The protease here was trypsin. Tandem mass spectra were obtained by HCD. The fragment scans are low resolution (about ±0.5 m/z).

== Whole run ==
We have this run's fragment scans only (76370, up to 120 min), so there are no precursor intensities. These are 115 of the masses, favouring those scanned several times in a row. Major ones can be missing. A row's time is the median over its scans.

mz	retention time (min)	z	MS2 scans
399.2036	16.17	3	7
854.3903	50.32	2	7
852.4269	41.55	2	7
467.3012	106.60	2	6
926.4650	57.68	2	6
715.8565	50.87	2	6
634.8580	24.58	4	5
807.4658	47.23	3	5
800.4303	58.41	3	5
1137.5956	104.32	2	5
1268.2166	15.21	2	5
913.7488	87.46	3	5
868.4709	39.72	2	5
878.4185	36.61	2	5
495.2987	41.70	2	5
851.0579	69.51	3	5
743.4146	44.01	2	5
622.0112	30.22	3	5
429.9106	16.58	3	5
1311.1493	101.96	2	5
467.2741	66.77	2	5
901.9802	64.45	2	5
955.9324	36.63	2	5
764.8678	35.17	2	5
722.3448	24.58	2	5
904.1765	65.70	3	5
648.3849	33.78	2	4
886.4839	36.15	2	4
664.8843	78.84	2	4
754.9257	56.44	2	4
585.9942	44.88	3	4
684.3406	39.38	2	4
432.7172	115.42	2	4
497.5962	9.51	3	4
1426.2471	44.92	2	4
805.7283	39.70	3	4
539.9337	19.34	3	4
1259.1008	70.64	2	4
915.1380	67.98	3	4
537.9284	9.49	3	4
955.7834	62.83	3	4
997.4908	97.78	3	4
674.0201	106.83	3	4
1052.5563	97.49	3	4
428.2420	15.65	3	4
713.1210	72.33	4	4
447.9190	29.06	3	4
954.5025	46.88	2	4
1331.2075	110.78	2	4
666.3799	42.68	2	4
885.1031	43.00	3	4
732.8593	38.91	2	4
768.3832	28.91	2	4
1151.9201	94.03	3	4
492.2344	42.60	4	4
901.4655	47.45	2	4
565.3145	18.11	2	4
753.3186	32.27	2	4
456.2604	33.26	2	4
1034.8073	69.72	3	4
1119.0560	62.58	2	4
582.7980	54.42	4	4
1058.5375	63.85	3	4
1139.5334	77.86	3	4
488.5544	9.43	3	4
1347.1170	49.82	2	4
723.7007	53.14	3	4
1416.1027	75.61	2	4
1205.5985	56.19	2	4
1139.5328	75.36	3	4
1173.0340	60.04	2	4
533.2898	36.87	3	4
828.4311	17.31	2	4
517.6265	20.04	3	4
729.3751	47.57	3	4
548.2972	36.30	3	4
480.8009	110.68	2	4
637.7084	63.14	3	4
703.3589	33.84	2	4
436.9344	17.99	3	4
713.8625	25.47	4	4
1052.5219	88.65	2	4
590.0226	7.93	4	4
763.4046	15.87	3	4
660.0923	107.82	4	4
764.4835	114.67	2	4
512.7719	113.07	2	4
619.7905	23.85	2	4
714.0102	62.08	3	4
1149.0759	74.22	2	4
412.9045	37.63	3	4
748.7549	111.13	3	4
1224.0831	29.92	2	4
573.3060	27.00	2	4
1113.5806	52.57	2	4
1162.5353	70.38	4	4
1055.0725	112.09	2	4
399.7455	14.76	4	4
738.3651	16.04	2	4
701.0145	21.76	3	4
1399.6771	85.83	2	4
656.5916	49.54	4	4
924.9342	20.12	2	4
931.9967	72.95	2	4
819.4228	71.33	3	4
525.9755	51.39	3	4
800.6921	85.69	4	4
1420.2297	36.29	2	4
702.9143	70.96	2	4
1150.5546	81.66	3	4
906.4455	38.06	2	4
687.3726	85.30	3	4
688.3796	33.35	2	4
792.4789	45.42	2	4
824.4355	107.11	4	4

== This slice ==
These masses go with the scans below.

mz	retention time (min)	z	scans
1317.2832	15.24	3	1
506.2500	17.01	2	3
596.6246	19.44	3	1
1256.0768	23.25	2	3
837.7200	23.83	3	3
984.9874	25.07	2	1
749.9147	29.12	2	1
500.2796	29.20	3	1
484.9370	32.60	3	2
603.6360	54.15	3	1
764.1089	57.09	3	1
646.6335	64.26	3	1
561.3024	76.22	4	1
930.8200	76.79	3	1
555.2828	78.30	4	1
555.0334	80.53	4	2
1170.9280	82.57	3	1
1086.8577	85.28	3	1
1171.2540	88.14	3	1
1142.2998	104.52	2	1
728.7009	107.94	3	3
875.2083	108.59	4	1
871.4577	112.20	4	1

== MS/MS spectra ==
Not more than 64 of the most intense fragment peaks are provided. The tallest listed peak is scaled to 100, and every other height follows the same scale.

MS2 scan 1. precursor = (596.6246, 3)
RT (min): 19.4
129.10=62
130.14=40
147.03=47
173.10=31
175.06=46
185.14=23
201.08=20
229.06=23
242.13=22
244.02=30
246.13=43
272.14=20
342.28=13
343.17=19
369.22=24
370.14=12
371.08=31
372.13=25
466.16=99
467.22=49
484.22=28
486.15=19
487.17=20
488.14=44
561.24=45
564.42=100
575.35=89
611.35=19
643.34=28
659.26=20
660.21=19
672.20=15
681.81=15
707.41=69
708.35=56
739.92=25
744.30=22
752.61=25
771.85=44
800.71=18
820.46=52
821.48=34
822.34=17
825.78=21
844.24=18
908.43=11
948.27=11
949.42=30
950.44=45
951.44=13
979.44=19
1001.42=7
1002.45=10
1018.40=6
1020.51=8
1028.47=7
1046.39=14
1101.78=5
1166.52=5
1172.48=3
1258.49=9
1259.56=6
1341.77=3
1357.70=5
Possible identities:
1) HM(+15.99)SDETARIIDQEVK (high, 99%)
Identified fragments: [(129.10, "y1-H2O"), (147.03, "y1"), (229.06, "y2-NH3"), (244.02, "b4^2"), (246.13, "y2"), (486.15, "y4-NH3"), (487.17, "b4"), (643.34, "b11^2"), (707.41, "b12^2"), (752.61, "y13^2"), (771.85, "b13^2"), (825.78, "y14^2"), (844.24, "y7"), (1172.48, "y10")]

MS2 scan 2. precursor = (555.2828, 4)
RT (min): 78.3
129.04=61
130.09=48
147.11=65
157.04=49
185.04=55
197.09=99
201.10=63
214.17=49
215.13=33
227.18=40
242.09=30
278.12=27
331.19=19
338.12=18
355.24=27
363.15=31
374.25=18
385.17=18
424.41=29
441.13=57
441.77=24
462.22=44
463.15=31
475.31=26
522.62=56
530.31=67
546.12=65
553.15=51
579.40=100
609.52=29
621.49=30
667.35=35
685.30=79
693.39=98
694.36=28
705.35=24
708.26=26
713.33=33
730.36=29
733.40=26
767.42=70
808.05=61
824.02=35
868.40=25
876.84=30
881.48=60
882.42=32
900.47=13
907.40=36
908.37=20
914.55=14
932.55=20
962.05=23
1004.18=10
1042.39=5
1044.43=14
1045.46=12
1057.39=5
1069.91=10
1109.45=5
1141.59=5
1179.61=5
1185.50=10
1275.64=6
Possible identities:
1) QLLTDNM(+15.99)DILHAMKDALMK with an M+1 precursor (high, 98%)
Identified fragments: [(129.04, "y1-H2O"), (147.11, "y1"), (214.17, "a2"), (242.09, "b2"), (278.12, "y2"), (338.12, "b3-NH3"), (355.24, "b3"), (374.25, "y3-NH3"), (424.41, "y11^3"), (462.22, "y4"), (522.62, "y9^2"), (579.40, "y10^2"), (685.30, "b6"), (693.39, "y12^2"), (705.35, "y6"), (824.02, "y14^2"), (881.48, "y15^2"), (907.40, "y8"), (908.37, "y8 M+1"), (1042.39, "b9-H2O"), (1044.43, "y9"), (1045.46, "y9 M+1")]

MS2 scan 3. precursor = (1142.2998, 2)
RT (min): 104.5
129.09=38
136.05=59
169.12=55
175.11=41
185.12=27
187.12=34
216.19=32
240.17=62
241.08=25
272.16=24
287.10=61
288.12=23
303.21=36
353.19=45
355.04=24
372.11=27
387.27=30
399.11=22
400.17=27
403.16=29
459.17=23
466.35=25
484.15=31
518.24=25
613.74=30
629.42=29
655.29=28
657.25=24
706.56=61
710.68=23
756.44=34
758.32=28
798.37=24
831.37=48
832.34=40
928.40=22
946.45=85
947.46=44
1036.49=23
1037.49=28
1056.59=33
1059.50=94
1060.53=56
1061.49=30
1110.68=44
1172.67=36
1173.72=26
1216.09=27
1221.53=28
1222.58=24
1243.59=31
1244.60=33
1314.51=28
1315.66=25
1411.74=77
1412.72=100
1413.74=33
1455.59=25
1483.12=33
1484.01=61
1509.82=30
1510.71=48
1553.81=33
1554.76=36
Possible identities: unknown

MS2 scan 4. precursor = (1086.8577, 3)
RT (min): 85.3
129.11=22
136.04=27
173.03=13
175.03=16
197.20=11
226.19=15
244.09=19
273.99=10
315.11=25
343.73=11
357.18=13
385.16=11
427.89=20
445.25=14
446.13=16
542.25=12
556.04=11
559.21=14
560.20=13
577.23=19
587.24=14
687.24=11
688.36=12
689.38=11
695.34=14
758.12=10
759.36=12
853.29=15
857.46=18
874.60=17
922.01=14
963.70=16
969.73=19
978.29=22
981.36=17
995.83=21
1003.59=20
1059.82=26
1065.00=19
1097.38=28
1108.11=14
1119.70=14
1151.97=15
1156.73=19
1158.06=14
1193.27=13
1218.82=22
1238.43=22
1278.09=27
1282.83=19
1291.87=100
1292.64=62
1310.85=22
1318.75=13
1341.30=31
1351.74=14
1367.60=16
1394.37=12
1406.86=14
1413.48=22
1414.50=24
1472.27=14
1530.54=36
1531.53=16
Possible identities:
1) ATAAMMVPFDSIKFSGNYGNMTEVSYQVAK with an M+1 precursor (fairly high, 85%)
2) none of these (very low, 15%)
Identified fragments: [(129.11, "y1-H2O"), (136.04, "imm. Y"), (173.03, "b2"), (244.09, "b3"), (315.11, "b4"), (445.25, "y4"), (446.13, "b5"), (559.21, "b6-H2O"), (577.23, "b6"), (695.34, "y6"), (874.60, "y16^2"), (1291.87, "y23^2"), (1341.30, "y24^2"), (1406.86, "y25^2"), (1472.27, "y26^2")]

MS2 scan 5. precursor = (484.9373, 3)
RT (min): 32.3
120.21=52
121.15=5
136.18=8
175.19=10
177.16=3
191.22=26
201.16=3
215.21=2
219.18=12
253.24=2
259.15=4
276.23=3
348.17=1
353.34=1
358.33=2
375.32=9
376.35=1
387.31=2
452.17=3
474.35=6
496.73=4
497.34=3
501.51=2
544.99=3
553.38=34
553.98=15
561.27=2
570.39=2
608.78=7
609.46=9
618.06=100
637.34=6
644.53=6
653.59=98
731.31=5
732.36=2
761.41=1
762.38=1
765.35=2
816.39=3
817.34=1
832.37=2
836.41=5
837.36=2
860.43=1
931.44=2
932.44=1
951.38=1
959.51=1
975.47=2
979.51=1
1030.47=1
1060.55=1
Possible identities:
1) FAELRAQYVVTR (high, 99%)
Identified fragments: [(120.21, "imm. F"), (136.18, "imm. Y"), (175.19, "y1"), (191.22, "a2"), (201.16, "b2-H2O"), (219.18, "b2"), (259.15, "y2-NH3"), (276.23, "y2"), (348.17, "b3"), (358.33, "y3-NH3"), (375.32, "y3"), (376.35, "y3 M+1"), (474.35, "y4"), (496.73, "y8^2"), (553.38, "y9^2"), (618.06, "y10^2"), (637.34, "y5"), (644.53, "y11-H2O^2"), (653.59, "y11^2"), (765.35, "y6"), (816.39, "b7"), (817.34, "b7 M+1"), (836.41, "y7"), (837.36, "y7 M+1"), (979.51, "b8")]

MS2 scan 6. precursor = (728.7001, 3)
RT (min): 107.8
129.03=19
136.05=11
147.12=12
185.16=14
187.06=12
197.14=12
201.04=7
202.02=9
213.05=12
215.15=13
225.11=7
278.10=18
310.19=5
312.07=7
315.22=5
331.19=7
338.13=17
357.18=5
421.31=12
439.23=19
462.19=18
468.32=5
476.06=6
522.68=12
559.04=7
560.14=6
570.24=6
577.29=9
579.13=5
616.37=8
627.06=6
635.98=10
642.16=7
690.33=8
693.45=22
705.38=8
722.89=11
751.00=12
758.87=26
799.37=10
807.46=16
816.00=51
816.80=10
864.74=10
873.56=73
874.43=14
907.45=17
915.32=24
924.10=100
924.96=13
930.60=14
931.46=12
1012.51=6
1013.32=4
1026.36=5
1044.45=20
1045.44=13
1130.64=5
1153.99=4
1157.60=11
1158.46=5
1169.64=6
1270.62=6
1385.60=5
Possible identities:
1) (-17.03)-QLLTDNMDILHAMKDALMK (high, 99%)
Identified fragments: [(129.03, "y1-H2O"), (147.12, "y1"), (197.14, "a2"), (225.11, "b2"), (278.10, "y2"), (310.19, "a3"), (338.13, "b3"), (439.23, "b4"), (462.19, "y4"), (522.68, "y9^2"), (570.24, "y10-H2O^2"), (577.29, "y5"), (579.13, "y10^2"), (616.37, "y16^3"), (635.98, "y11^2"), (693.45, "y12^2"), (705.38, "y6"), (722.89, "p-H2O^3"), (758.87, "y13^2"), (799.37, "b7"), (816.00, "y14^2"), (873.56, "y15^2"), (907.45, "y8"), (924.10, "y16^2"), (1044.45, "y9"), (1045.44, "y9 M+1"), (1157.60, "y10"), (1158.46, "y10 M+1"), (1270.62, "y11"), (1385.60, "y12")]

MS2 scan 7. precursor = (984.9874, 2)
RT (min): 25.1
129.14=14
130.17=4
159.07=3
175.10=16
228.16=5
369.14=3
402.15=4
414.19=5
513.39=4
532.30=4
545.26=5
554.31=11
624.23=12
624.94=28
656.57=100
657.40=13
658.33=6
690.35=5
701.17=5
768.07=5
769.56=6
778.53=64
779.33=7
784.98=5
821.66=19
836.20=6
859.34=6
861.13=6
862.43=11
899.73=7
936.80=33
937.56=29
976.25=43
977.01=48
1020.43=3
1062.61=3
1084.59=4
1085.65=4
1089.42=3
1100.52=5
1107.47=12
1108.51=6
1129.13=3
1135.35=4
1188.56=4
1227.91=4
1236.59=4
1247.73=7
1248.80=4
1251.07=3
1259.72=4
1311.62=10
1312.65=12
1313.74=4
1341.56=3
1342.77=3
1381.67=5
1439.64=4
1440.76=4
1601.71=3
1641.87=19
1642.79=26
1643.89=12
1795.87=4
Possible identities:
1) GIKDVSFDRSGFQYHGR (high, 99%)
Identified fragments: [(175.10, "y1"), (369.14, "y3"), (414.19, "b4"), (513.39, "b5"), (532.30, "y4"), (554.31, "y9^2"), (778.53, "y13^2"), (862.43, "b8"), (976.25, "p-H2O^2"), (1089.42, "y9-H2O"), (1107.47, "y9"), (1108.51, "y9 M+1"), (1439.64, "y12-NH3"), (1440.76, "y12-NH3 M+1")]

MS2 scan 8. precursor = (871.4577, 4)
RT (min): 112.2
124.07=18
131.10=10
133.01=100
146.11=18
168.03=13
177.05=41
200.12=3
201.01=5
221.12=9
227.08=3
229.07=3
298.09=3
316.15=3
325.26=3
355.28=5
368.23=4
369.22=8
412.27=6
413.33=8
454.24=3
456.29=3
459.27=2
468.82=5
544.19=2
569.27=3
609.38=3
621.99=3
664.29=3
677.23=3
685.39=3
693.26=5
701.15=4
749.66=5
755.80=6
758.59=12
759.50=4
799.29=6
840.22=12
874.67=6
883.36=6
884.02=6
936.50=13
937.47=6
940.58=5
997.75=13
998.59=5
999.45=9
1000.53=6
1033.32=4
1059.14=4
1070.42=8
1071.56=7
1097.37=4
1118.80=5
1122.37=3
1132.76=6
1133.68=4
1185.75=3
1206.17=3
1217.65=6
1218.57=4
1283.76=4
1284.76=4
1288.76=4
Possible identities:
1) RAVNRFMLLLSTLYSLDAQAFAEATESLHGR with an M+2 precursor (high, 98%)
Identified fragments: [(200.12, "a2"), (221.12, "b4^2"), (369.22, "y3"), (569.27, "y5"), (609.38, "y11^2"), (758.59, "b13^2"), (799.29, "y7"), (840.22, "b14^2"), (997.75, "b17^2"), (999.45, "y9"), (1000.53, "y9 M+1"), (1033.32, "b18^2"), (1070.42, "y10"), (1071.56, "y10 M+1"), (1132.76, "b20^2"), (1206.17, "b21^2"), (1217.65, "y11"), (1218.57, "y11 M+1"), (1283.76, "b11-H2O"), (1288.76, "y12")]

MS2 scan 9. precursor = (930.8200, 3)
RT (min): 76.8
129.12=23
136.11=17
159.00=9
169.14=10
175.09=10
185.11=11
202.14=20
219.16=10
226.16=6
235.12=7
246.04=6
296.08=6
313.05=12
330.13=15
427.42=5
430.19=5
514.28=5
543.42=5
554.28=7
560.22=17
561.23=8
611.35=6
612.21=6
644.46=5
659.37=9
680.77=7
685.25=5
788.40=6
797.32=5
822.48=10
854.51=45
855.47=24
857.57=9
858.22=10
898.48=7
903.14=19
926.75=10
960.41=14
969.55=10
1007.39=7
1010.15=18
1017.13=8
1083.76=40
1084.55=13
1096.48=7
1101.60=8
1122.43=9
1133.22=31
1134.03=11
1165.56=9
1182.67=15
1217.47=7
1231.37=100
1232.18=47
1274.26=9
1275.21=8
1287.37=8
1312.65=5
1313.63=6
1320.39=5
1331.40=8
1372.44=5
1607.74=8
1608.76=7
Possible identities:
1) SNQPVVFVDSTGRSYAIDPITLPSAR (high, 99%)
Identified fragments: [(136.11, "imm. Y"), (175.09, "y1"), (185.11, "b2-NH3"), (202.14, "b2"), (246.04, "y2"), (313.05, "b3-NH3 or b6^2"), (330.13, "b3"), (430.19, "y4"), (543.42, "y5"), (644.46, "y6"), (685.25, "b13-H2O^2"), (854.51, "y8"), (855.47, "y8 M+1"), (903.14, "y17^2"), (960.41, "y18^2 or b18-NH3^2"), (969.55, "y9"), (1010.15, "y19^2"), (1083.76, "y20^2"), (1133.22, "y21^2"), (1182.67, "y22^2"), (1231.37, "y23^2")]

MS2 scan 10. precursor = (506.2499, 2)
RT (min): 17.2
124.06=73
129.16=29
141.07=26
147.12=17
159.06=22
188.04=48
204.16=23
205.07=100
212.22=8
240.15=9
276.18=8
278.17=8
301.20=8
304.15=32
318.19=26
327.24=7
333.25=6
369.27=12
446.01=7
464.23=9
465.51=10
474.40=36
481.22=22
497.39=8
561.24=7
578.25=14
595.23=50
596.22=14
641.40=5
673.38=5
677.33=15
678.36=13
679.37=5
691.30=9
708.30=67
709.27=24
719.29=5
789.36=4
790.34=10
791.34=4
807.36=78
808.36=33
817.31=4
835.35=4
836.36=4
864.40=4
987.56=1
Possible identities:
1) GM(+15.99)VLNYNGK (high, 99%)
Identified fragments: [(129.16, "y1-H2O"), (147.12, "y1"), (204.16, "y2"), (205.07, "b2"), (276.18, "a3"), (301.20, "y3-NH3"), (304.15, "b3"), (318.19, "y3"), (464.23, "y4-NH3"), (481.22, "y4"), (497.39, "p-H2O^2"), (578.25, "y5-NH3"), (595.23, "y5"), (596.22, "y5 M+1"), (677.33, "b6-NH3"), (691.30, "y6-NH3"), (708.30, "y6"), (709.27, "y6 M+1"), (789.36, "y7-H2O"), (790.34, "b7-H2O"), (807.36, "y7")]

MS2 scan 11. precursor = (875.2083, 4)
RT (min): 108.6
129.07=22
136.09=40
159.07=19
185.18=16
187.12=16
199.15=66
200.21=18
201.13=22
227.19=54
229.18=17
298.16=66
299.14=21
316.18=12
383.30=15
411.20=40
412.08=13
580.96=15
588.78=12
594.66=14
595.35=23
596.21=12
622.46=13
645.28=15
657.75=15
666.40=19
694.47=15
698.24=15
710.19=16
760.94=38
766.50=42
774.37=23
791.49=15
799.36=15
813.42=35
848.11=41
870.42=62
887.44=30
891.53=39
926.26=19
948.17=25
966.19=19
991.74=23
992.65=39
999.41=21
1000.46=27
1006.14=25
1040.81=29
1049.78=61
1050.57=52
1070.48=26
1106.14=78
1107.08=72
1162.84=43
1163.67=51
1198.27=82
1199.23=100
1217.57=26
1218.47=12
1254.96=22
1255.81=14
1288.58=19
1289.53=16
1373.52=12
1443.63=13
Possible identities:
1) RAVNRFM(+15.99)LLLSTLYSLDAQAFAEATESLHGR with an M+1 precursor (high, 98%)
Identified fragments: [(129.07, "a1"), (136.09, "imm. Y"), (185.18, "y3^2"), (694.47, "b18^3"), (698.24, "y6"), (710.19, "b12^2"), (760.94, "b20^3"), (766.50, "b13^2"), (799.36, "y7"), (848.11, "b14^2"), (870.42, "y8"), (891.53, "b7 or b15^2"), (948.17, "b16^2"), (999.41, "y9"), (1070.48, "y10"), (1217.57, "y11"), (1218.47, "y11 M+1"), (1288.58, "y12"), (1289.53, "y12 M+1")]

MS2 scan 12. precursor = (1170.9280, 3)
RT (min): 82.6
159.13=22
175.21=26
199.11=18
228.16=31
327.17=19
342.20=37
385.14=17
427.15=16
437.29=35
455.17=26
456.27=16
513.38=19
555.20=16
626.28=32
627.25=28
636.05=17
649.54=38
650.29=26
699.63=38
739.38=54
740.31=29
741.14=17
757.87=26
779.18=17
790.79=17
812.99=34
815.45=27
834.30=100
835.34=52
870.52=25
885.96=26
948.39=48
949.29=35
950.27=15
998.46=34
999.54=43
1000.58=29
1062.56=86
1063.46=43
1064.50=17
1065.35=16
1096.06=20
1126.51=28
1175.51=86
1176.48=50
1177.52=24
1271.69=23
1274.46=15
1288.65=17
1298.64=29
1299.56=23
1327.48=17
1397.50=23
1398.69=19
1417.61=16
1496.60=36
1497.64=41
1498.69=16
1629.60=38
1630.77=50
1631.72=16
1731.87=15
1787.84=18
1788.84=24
Possible identities:
1) IGDRIAIMQNGEVVQVGTPDEILNNPANDYVR (medium, 75%)
2) IGDRIAIMQNGEVVQVGTPDEIINNPANDYVR (very low, 25%)
I/L variants: identical fragment masses.
Identified fragments under the best match: [(175.21, "y1"), (437.29, "y3"), (555.20, "b5"), (626.28, "b6"), (650.29, "b12^2"), (699.63, "b13^2"), (739.38, "b7"), (740.31, "b7 M+1"), (812.99, "b15^2"), (815.45, "y14^2"), (834.30, "y7"), (835.34, "y7 M+1"), (870.52, "b8"), (948.39, "y8"), (949.29, "y8 M+1"), (998.46, "b9"), (1062.56, "y9"), (1063.46, "y9 M+1"), (1175.51, "y10"), (1176.48, "y10 M+1"), (1288.65, "y11"), (1298.64, "b12"), (1299.56, "b12 M+1"), (1397.50, "b13"), (1398.69, "b13 M+1"), (1417.61, "y12"), (1496.60, "b14"), (1497.64, "b14 M+1"), (1629.60, "y14"), (1787.84, "y16"), (1788.84, "y16 M+1")]

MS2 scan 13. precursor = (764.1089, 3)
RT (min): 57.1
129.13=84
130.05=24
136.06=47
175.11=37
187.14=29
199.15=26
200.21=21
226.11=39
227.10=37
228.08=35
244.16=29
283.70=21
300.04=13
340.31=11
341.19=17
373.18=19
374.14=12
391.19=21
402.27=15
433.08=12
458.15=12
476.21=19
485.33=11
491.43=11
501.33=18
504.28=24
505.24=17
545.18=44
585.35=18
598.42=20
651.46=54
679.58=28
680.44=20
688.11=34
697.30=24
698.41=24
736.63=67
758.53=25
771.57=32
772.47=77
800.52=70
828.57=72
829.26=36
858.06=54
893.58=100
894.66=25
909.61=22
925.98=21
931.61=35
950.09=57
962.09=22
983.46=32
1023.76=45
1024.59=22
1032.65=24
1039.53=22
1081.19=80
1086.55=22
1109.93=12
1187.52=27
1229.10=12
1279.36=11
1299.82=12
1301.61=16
Possible identities:
1) KDFIADAILSRKPQVVGIYR with an M+1 precursor (high, 99%)
Identified fragments: [(136.06, "imm. Y"), (175.11, "y1"), (226.11, "b2-H2O or y3^2"), (244.16, "b2"), (373.18, "b3-H2O"), (391.19, "b3"), (476.21, "a4"), (504.28, "b4"), (651.46, "b18^3 or y11^2"), (800.52, "y14^2"), (858.06, "y15^2"), (893.58, "y16^2"), (931.61, "y8"), (950.09, "y17^2"), (1023.76, "y18^2"), (1081.19, "y19^2")]

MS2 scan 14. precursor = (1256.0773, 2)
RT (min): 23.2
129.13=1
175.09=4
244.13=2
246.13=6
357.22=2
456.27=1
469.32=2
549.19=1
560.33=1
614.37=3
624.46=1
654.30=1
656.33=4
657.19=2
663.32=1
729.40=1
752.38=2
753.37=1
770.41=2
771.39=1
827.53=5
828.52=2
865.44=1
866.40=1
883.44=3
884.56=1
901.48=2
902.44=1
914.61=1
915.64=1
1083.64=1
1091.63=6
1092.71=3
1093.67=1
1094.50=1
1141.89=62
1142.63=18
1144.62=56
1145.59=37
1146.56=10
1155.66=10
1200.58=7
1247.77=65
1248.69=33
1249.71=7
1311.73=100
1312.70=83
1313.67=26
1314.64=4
Possible identities:
1) NN(+0.98)YRNAHSATTWSGQYVGGAEAR (very low, 20%)
2) N(+0.98)NYRNAHSATTWSGQYVGGAEAR (very low, 15%)
3) none of these (medium, 65%)
These differ only in where the modification sits.
Identified fragments under the best match: [(175.09, "y1"), (246.13, "y2"), (357.22, "y3-H2O"), (1141.89, "y21^2")]

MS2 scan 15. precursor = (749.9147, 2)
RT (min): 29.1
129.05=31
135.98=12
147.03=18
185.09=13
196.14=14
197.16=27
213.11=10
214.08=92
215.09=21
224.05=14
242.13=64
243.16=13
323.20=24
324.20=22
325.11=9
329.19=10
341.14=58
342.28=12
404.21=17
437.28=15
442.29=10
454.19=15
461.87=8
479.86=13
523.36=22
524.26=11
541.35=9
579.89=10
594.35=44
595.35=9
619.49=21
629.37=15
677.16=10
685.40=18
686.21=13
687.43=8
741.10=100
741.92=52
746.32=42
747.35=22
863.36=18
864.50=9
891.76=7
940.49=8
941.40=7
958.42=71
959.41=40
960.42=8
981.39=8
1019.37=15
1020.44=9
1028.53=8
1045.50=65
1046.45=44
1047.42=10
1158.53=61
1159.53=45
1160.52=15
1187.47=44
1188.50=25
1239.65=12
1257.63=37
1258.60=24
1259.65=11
Possible identities:
1) QLVLSPDARDGSLK (high, 99%)
Identified fragments: [(129.05, "y1-H2O"), (147.03, "y1"), (214.08, "a2"), (224.05, "b2-H2O"), (242.13, "b2"), (323.20, "b3-H2O"), (329.19, "y3-H2O"), (341.14, "b3"), (404.21, "y4"), (437.28, "b4-NH3"), (454.19, "b4"), (479.86, "y9^2"), (523.36, "y10^2 or b5-H2O"), (541.35, "b5"), (579.89, "y11^2"), (629.37, "y12^2"), (741.10, "p-H2O^2"), (746.32, "y7"), (747.35, "y7 M+1"), (958.42, "y9"), (959.41, "y9 M+1"), (1045.50, "y10"), (1046.45, "y10 M+1"), (1158.53, "y11"), (1159.53, "y11 M+1"), (1239.65, "b12"), (1257.63, "y12"), (1258.60, "y12 M+1")]

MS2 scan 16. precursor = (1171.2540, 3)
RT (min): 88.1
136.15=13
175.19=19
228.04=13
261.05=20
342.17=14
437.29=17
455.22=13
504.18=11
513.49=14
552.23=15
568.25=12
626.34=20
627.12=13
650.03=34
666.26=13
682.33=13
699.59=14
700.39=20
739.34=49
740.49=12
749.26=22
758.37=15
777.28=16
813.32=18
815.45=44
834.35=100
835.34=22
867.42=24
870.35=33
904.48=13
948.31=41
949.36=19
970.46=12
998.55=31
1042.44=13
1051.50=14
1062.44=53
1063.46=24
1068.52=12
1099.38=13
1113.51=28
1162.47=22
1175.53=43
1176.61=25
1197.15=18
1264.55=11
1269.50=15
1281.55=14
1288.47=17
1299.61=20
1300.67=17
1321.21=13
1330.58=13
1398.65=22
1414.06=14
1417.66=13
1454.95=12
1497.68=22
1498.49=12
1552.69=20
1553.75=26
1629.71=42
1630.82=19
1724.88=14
Possible identities:
1) IGDRIAIMQN(+0.98)GEVVQVGTPDEILNNPANDYVR (medium, 75%)
2) IGDRIAIMQN(+0.98)GEVVQVGTPDEIINNPANDYVR (very low, 25%)
I/L variants: identical fragment masses.
Identified fragments under the best match: [(136.15, "imm. Y"), (175.19, "y1"), (437.29, "y3"), (552.23, "y4"), (626.34, "b6"), (650.03, "b12^2"), (666.26, "y5"), (739.34, "b7"), (740.49, "b7 M+1"), (749.26, "b14^2"), (813.32, "b15^2"), (815.45, "y14^2"), (834.35, "y7"), (835.34, "y7 M+1"), (870.35, "b8"), (948.31, "y8"), (949.36, "y8 M+1"), (970.46, "a9"), (998.55, "b9"), (1062.44, "y9"), (1063.46, "y9 M+1"), (1113.51, "b10"), (1175.53, "y10"), (1176.61, "y10 M+1"), (1281.55, "b12-H2O"), (1288.47, "y11"), (1299.61, "b12"), (1300.67, "b12 M+1"), (1330.58, "b25-H2O^2"), (1398.65, "b13"), (1417.66, "y12"), (1497.68, "b14"), (1498.49, "b14 M+1"), (1629.71, "y14"), (1630.82, "y14 M+1"), (1724.88, "b16")]

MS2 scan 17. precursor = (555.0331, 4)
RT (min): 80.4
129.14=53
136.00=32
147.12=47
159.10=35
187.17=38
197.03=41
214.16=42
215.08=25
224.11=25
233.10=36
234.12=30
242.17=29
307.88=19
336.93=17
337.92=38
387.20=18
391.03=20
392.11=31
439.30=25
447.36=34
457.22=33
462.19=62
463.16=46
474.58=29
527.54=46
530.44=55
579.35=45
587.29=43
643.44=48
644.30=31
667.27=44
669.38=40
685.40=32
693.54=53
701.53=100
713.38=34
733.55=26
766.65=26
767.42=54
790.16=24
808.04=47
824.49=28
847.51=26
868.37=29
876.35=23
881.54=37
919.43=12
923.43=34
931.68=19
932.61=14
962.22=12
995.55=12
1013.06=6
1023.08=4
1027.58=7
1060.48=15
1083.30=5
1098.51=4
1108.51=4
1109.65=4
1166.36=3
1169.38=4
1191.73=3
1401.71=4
Possible identities:
1) QLLTDNMDILHAM(+15.99)KDALMK (medium, 80%)
2) QLLTDNMDILHAMKDALM(+15.99)K (very low, 20%)
These differ only in where the modification sits.
Identified fragments under the best match: [(129.14, "y1-H2O"), (147.12, "y1"), (214.16, "a2"), (224.11, "b2-H2O"), (242.17, "b2"), (391.03, "y3"), (392.11, "y10^3"), (439.30, "b4-NH3"), (462.19, "y4"), (579.35, "b10^2"), (587.29, "y10^2"), (667.27, "b6-H2O"), (685.40, "b6"), (701.53, "y12^2"), (766.65, "y13^2"), (881.54, "y15^2"), (923.43, "y8"), (931.68, "y16^2 or b8"), (1060.48, "y9"), (1401.71, "y12")]

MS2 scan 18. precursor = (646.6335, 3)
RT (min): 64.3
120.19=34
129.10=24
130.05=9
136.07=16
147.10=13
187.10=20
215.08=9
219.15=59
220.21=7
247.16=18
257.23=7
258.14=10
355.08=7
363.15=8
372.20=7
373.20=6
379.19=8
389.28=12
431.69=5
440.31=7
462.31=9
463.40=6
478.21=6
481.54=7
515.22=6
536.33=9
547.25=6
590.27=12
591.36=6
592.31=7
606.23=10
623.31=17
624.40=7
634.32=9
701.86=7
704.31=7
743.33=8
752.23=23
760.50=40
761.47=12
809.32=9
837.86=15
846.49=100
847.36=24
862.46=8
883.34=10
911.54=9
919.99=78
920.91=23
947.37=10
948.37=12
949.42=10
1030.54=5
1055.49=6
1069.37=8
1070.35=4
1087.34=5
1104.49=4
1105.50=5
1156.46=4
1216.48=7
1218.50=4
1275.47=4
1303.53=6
Possible identities:
1) VFGDERGFFMESFNQK (high, 99%)
Identified fragments: [(120.19, "imm. F"), (129.10, "y1-H2O"), (147.10, "y1"), (219.15, "a2"), (247.16, "b2"), (257.23, "y2-H2O"), (258.14, "y2-NH3"), (389.28, "y3"), (536.33, "y4"), (606.23, "y5-NH3"), (623.31, "y5"), (624.40, "y5 M+1"), (701.86, "b12^2"), (704.31, "b6"), (743.33, "b7-H2O"), (752.23, "y6"), (760.50, "y12^2"), (809.32, "y13-NH3^2 or y13-H2O^2"), (837.86, "y14-NH3^2 or y14-H2O^2"), (846.49, "y14^2"), (883.34, "y7"), (919.99, "y15^2"), (1030.54, "y8"), (1055.49, "b9"), (1216.48, "y10-H2O")]

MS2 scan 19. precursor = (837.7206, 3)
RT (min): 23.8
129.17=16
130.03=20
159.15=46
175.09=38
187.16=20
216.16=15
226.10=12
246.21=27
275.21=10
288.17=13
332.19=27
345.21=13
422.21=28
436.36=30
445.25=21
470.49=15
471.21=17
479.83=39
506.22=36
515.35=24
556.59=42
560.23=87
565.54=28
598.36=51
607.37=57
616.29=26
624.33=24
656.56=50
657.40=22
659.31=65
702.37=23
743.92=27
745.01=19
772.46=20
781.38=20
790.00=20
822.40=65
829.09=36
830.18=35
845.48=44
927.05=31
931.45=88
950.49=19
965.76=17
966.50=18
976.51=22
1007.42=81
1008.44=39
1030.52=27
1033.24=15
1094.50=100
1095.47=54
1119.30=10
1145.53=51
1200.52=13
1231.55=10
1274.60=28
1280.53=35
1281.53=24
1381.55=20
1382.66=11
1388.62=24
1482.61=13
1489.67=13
Possible identities:
1) NN(+0.98)YRNAHSATTWSGQYVGGAEAR (low, 45%)
2) NNYRN(+0.98)AHSATTWSGQYVGGAEAR (very low, 30%)
3) N(+0.98)NYRNAHSATTWSGQYVGGAEAR (very low, 20%)
These differ only in where the modification sits.
Identified fragments under the best match: [(159.15, "imm. W"), (175.09, "y1"), (246.21, "y2"), (275.21, "b4^2"), (332.19, "b5^2"), (436.36, "b7^2"), (479.83, "b8^2"), (515.35, "b9^2"), (560.23, "y6"), (607.37, "b11-H2O^2"), (616.29, "b11^2"), (659.31, "y7"), (743.92, "b13-H2O^2"), (772.46, "b14-H2O^2"), (781.38, "b14^2"), (822.40, "y8"), (845.48, "b15^2"), (927.05, "b16^2"), (950.49, "y9"), (976.51, "b17^2"), (1007.42, "y10"), (1008.44, "y10 M+1"), (1033.24, "b19^2"), (1094.50, "y11"), (1095.47, "y11 M+1"), (1231.55, "b11"), (1280.53, "y12"), (1281.53, "y12 M+1"), (1381.55, "y13"), (1382.66, "y13 M+1"), (1482.61, "y14")]

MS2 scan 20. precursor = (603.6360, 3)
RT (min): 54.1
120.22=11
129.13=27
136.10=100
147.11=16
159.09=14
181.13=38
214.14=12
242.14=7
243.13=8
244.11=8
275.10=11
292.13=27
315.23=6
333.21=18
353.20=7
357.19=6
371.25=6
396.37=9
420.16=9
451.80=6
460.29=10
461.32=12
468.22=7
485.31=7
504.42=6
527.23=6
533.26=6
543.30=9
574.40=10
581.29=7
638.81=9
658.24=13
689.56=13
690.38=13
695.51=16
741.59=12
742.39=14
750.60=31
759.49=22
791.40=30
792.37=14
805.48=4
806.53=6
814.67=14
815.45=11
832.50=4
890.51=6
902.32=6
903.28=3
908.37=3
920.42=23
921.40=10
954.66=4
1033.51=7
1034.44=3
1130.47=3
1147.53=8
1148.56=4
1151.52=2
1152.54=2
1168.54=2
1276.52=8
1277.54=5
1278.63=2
Possible identities:
1) YQQLENLESGWKWK (high, 99%)
Identified fragments: [(129.13, "y1-H2O"), (136.10, "imm. Y"), (147.11, "y1"), (159.09, "imm. W"), (275.10, "b2-NH3"), (292.13, "b2"), (315.23, "y2-H2O"), (333.21, "y2"), (396.37, "y6^2"), (420.16, "b3"), (451.80, "y7-H2O^2"), (461.32, "y3"), (533.26, "b4"), (574.40, "y9^2"), (638.81, "y10^2"), (695.51, "y11^2"), (750.60, "y12-H2O^2"), (759.49, "y12^2"), (791.40, "y6"), (792.37, "y6 M+1"), (920.42, "y7"), (921.40, "y7 M+1"), (1033.51, "y8"), (1034.44, "y8 M+1"), (1147.53, "y9"), (1148.56, "y9 M+1"), (1276.52, "y10"), (1277.54, "y10 M+1")]

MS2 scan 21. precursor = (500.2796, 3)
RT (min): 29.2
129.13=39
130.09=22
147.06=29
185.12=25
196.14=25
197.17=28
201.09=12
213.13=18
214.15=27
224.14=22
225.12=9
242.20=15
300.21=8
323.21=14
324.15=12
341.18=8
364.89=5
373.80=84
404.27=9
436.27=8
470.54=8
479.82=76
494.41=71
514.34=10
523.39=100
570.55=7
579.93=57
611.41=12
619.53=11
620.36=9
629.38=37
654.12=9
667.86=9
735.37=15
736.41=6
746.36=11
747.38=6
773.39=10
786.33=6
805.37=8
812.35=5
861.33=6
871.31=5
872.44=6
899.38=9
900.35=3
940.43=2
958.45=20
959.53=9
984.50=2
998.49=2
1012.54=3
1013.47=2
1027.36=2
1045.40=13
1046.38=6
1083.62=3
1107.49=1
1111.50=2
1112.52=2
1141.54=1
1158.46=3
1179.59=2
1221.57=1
Same neutral mass as scan 15, in a different charge state and at about the same time. Recurring here: scan 15's y4, y7, y9, y9^2, y10, y11, y11^2 and y12^2.
Possible identities:
1) QLVLSPDARDGSLK (high, 99%)
Identified fragments: [(129.13, "y1-H2O"), (147.06, "y1"), (214.15, "a2"), (224.14, "b2-H2O"), (242.20, "b2"), (323.21, "b3-H2O"), (341.18, "b3"), (364.89, "y7-H2O^2"), (373.80, "y7^2"), (404.27, "y4"), (436.27, "b4-H2O"), (479.82, "y9^2"), (494.41, "p-H2O^3"), (514.34, "y10-H2O^2"), (523.39, "y10^2"), (579.93, "y11^2"), (611.41, "b12-H2O^2"), (629.38, "y12^2"), (667.86, "b13-H2O^2"), (735.37, "b7-H2O"), (736.41, "b7-H2O M+1"), (746.36, "y7"), (747.38, "y7 M+1"), (861.33, "y8"), (958.45, "y9"), (959.53, "y9 M+1"), (1045.40, "y10"), (1046.38, "y10 M+1"), (1158.46, "y11")]

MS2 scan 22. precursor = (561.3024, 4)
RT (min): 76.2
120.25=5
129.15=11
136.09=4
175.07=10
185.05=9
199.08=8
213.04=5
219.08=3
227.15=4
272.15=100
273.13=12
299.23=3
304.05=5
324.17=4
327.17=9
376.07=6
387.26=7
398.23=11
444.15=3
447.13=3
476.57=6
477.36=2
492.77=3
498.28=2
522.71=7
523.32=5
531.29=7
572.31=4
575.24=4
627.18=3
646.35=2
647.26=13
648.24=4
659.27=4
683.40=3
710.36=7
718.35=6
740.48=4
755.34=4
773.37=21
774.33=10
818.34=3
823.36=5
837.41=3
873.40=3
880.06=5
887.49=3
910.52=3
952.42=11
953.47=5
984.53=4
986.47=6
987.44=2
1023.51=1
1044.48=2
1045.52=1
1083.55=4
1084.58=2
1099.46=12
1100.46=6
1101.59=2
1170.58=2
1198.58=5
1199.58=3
Possible identities:
1) DPIDRIIEFVPTKAPYDPR (high, 99%)
Identified fragments: [(136.09, "imm. Y"), (175.07, "y1"), (185.05, "a2"), (213.04, "b2"), (272.15, "y2"), (299.23, "b5^2"), (324.17, "y5^2"), (387.26, "y3"), (522.71, "y9^2"), (572.31, "y10^2"), (647.26, "y5"), (718.35, "y6"), (952.42, "b8"), (953.47, "b8 M+1"), (1044.48, "y9"), (1045.52, "y9 M+1"), (1099.46, "b9"), (1100.46, "b9 M+1"), (1198.58, "b10"), (1199.58, "b10 M+1")]

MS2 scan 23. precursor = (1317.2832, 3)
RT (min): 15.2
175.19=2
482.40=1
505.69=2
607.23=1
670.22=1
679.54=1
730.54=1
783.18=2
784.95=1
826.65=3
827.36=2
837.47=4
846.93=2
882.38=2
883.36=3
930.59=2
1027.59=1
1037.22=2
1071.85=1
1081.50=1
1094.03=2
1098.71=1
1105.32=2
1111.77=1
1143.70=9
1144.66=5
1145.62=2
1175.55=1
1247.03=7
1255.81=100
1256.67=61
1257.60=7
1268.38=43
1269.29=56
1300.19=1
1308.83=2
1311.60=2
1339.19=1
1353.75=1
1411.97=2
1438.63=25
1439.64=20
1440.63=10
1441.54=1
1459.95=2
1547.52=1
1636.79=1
Possible identities: no reliable match

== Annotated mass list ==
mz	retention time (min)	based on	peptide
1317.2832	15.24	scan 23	unlabelled
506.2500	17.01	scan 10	GM(+15.99)VLNYNGK
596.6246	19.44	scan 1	HM(+15.99)SDETARIIDQEVK
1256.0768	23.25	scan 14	NN(+0.98)YRNAHSATTWSGQYVGGAEAR (only a guess)
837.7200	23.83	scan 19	NN(+0.98)YRNAHSATTWSGQYVGGAEAR (site uncertain)
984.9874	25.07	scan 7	GIKDVSFDRSGFQYHGR
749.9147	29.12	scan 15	QLVLSPDARDGSLK
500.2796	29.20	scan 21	QLVLSPDARDGSLK
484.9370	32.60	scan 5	FAELRAQYVVTR
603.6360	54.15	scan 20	YQQLENLESGWKWK
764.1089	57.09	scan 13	KDFIADAILSRKPQVVGIYR with an M+1 precursor
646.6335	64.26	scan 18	VFGDERGFFMESFNQK
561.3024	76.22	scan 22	DPIDRIIEFVPTKAPYDPR
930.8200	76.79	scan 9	SNQPVVFVDSTGRSYAIDPITLPSAR
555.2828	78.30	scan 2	QLLTDNM(+15.99)DILHAMKDALMK with an M+1 precursor
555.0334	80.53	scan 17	QLLTDNMDILHAM(+15.99)KDALMK (site uncertain)
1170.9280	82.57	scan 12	IGDRIAIMQNGEVVQVGTPDEILNNPANDYVR (I or L uncertain)
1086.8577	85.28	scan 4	ATAAMMVPFDSIKFSGNYGNMTEVSYQVAK with an M+1 precursor
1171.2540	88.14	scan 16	IGDRIAIMQN(+0.98)GEVVQVGTPDEILNNPANDYVR (I or L uncertain)
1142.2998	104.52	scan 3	unlabelled
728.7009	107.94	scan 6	(-17.03)-QLLTDNMDILHAMKDALMK
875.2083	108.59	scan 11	RAVNRFM(+15.99)LLLSTLYSLDAQAFAEATESLHGR with an M+1 precursor
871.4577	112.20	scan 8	RAVNRFMLLLSTLYSLDAQAFAEATESLHGR with an M+2 precursor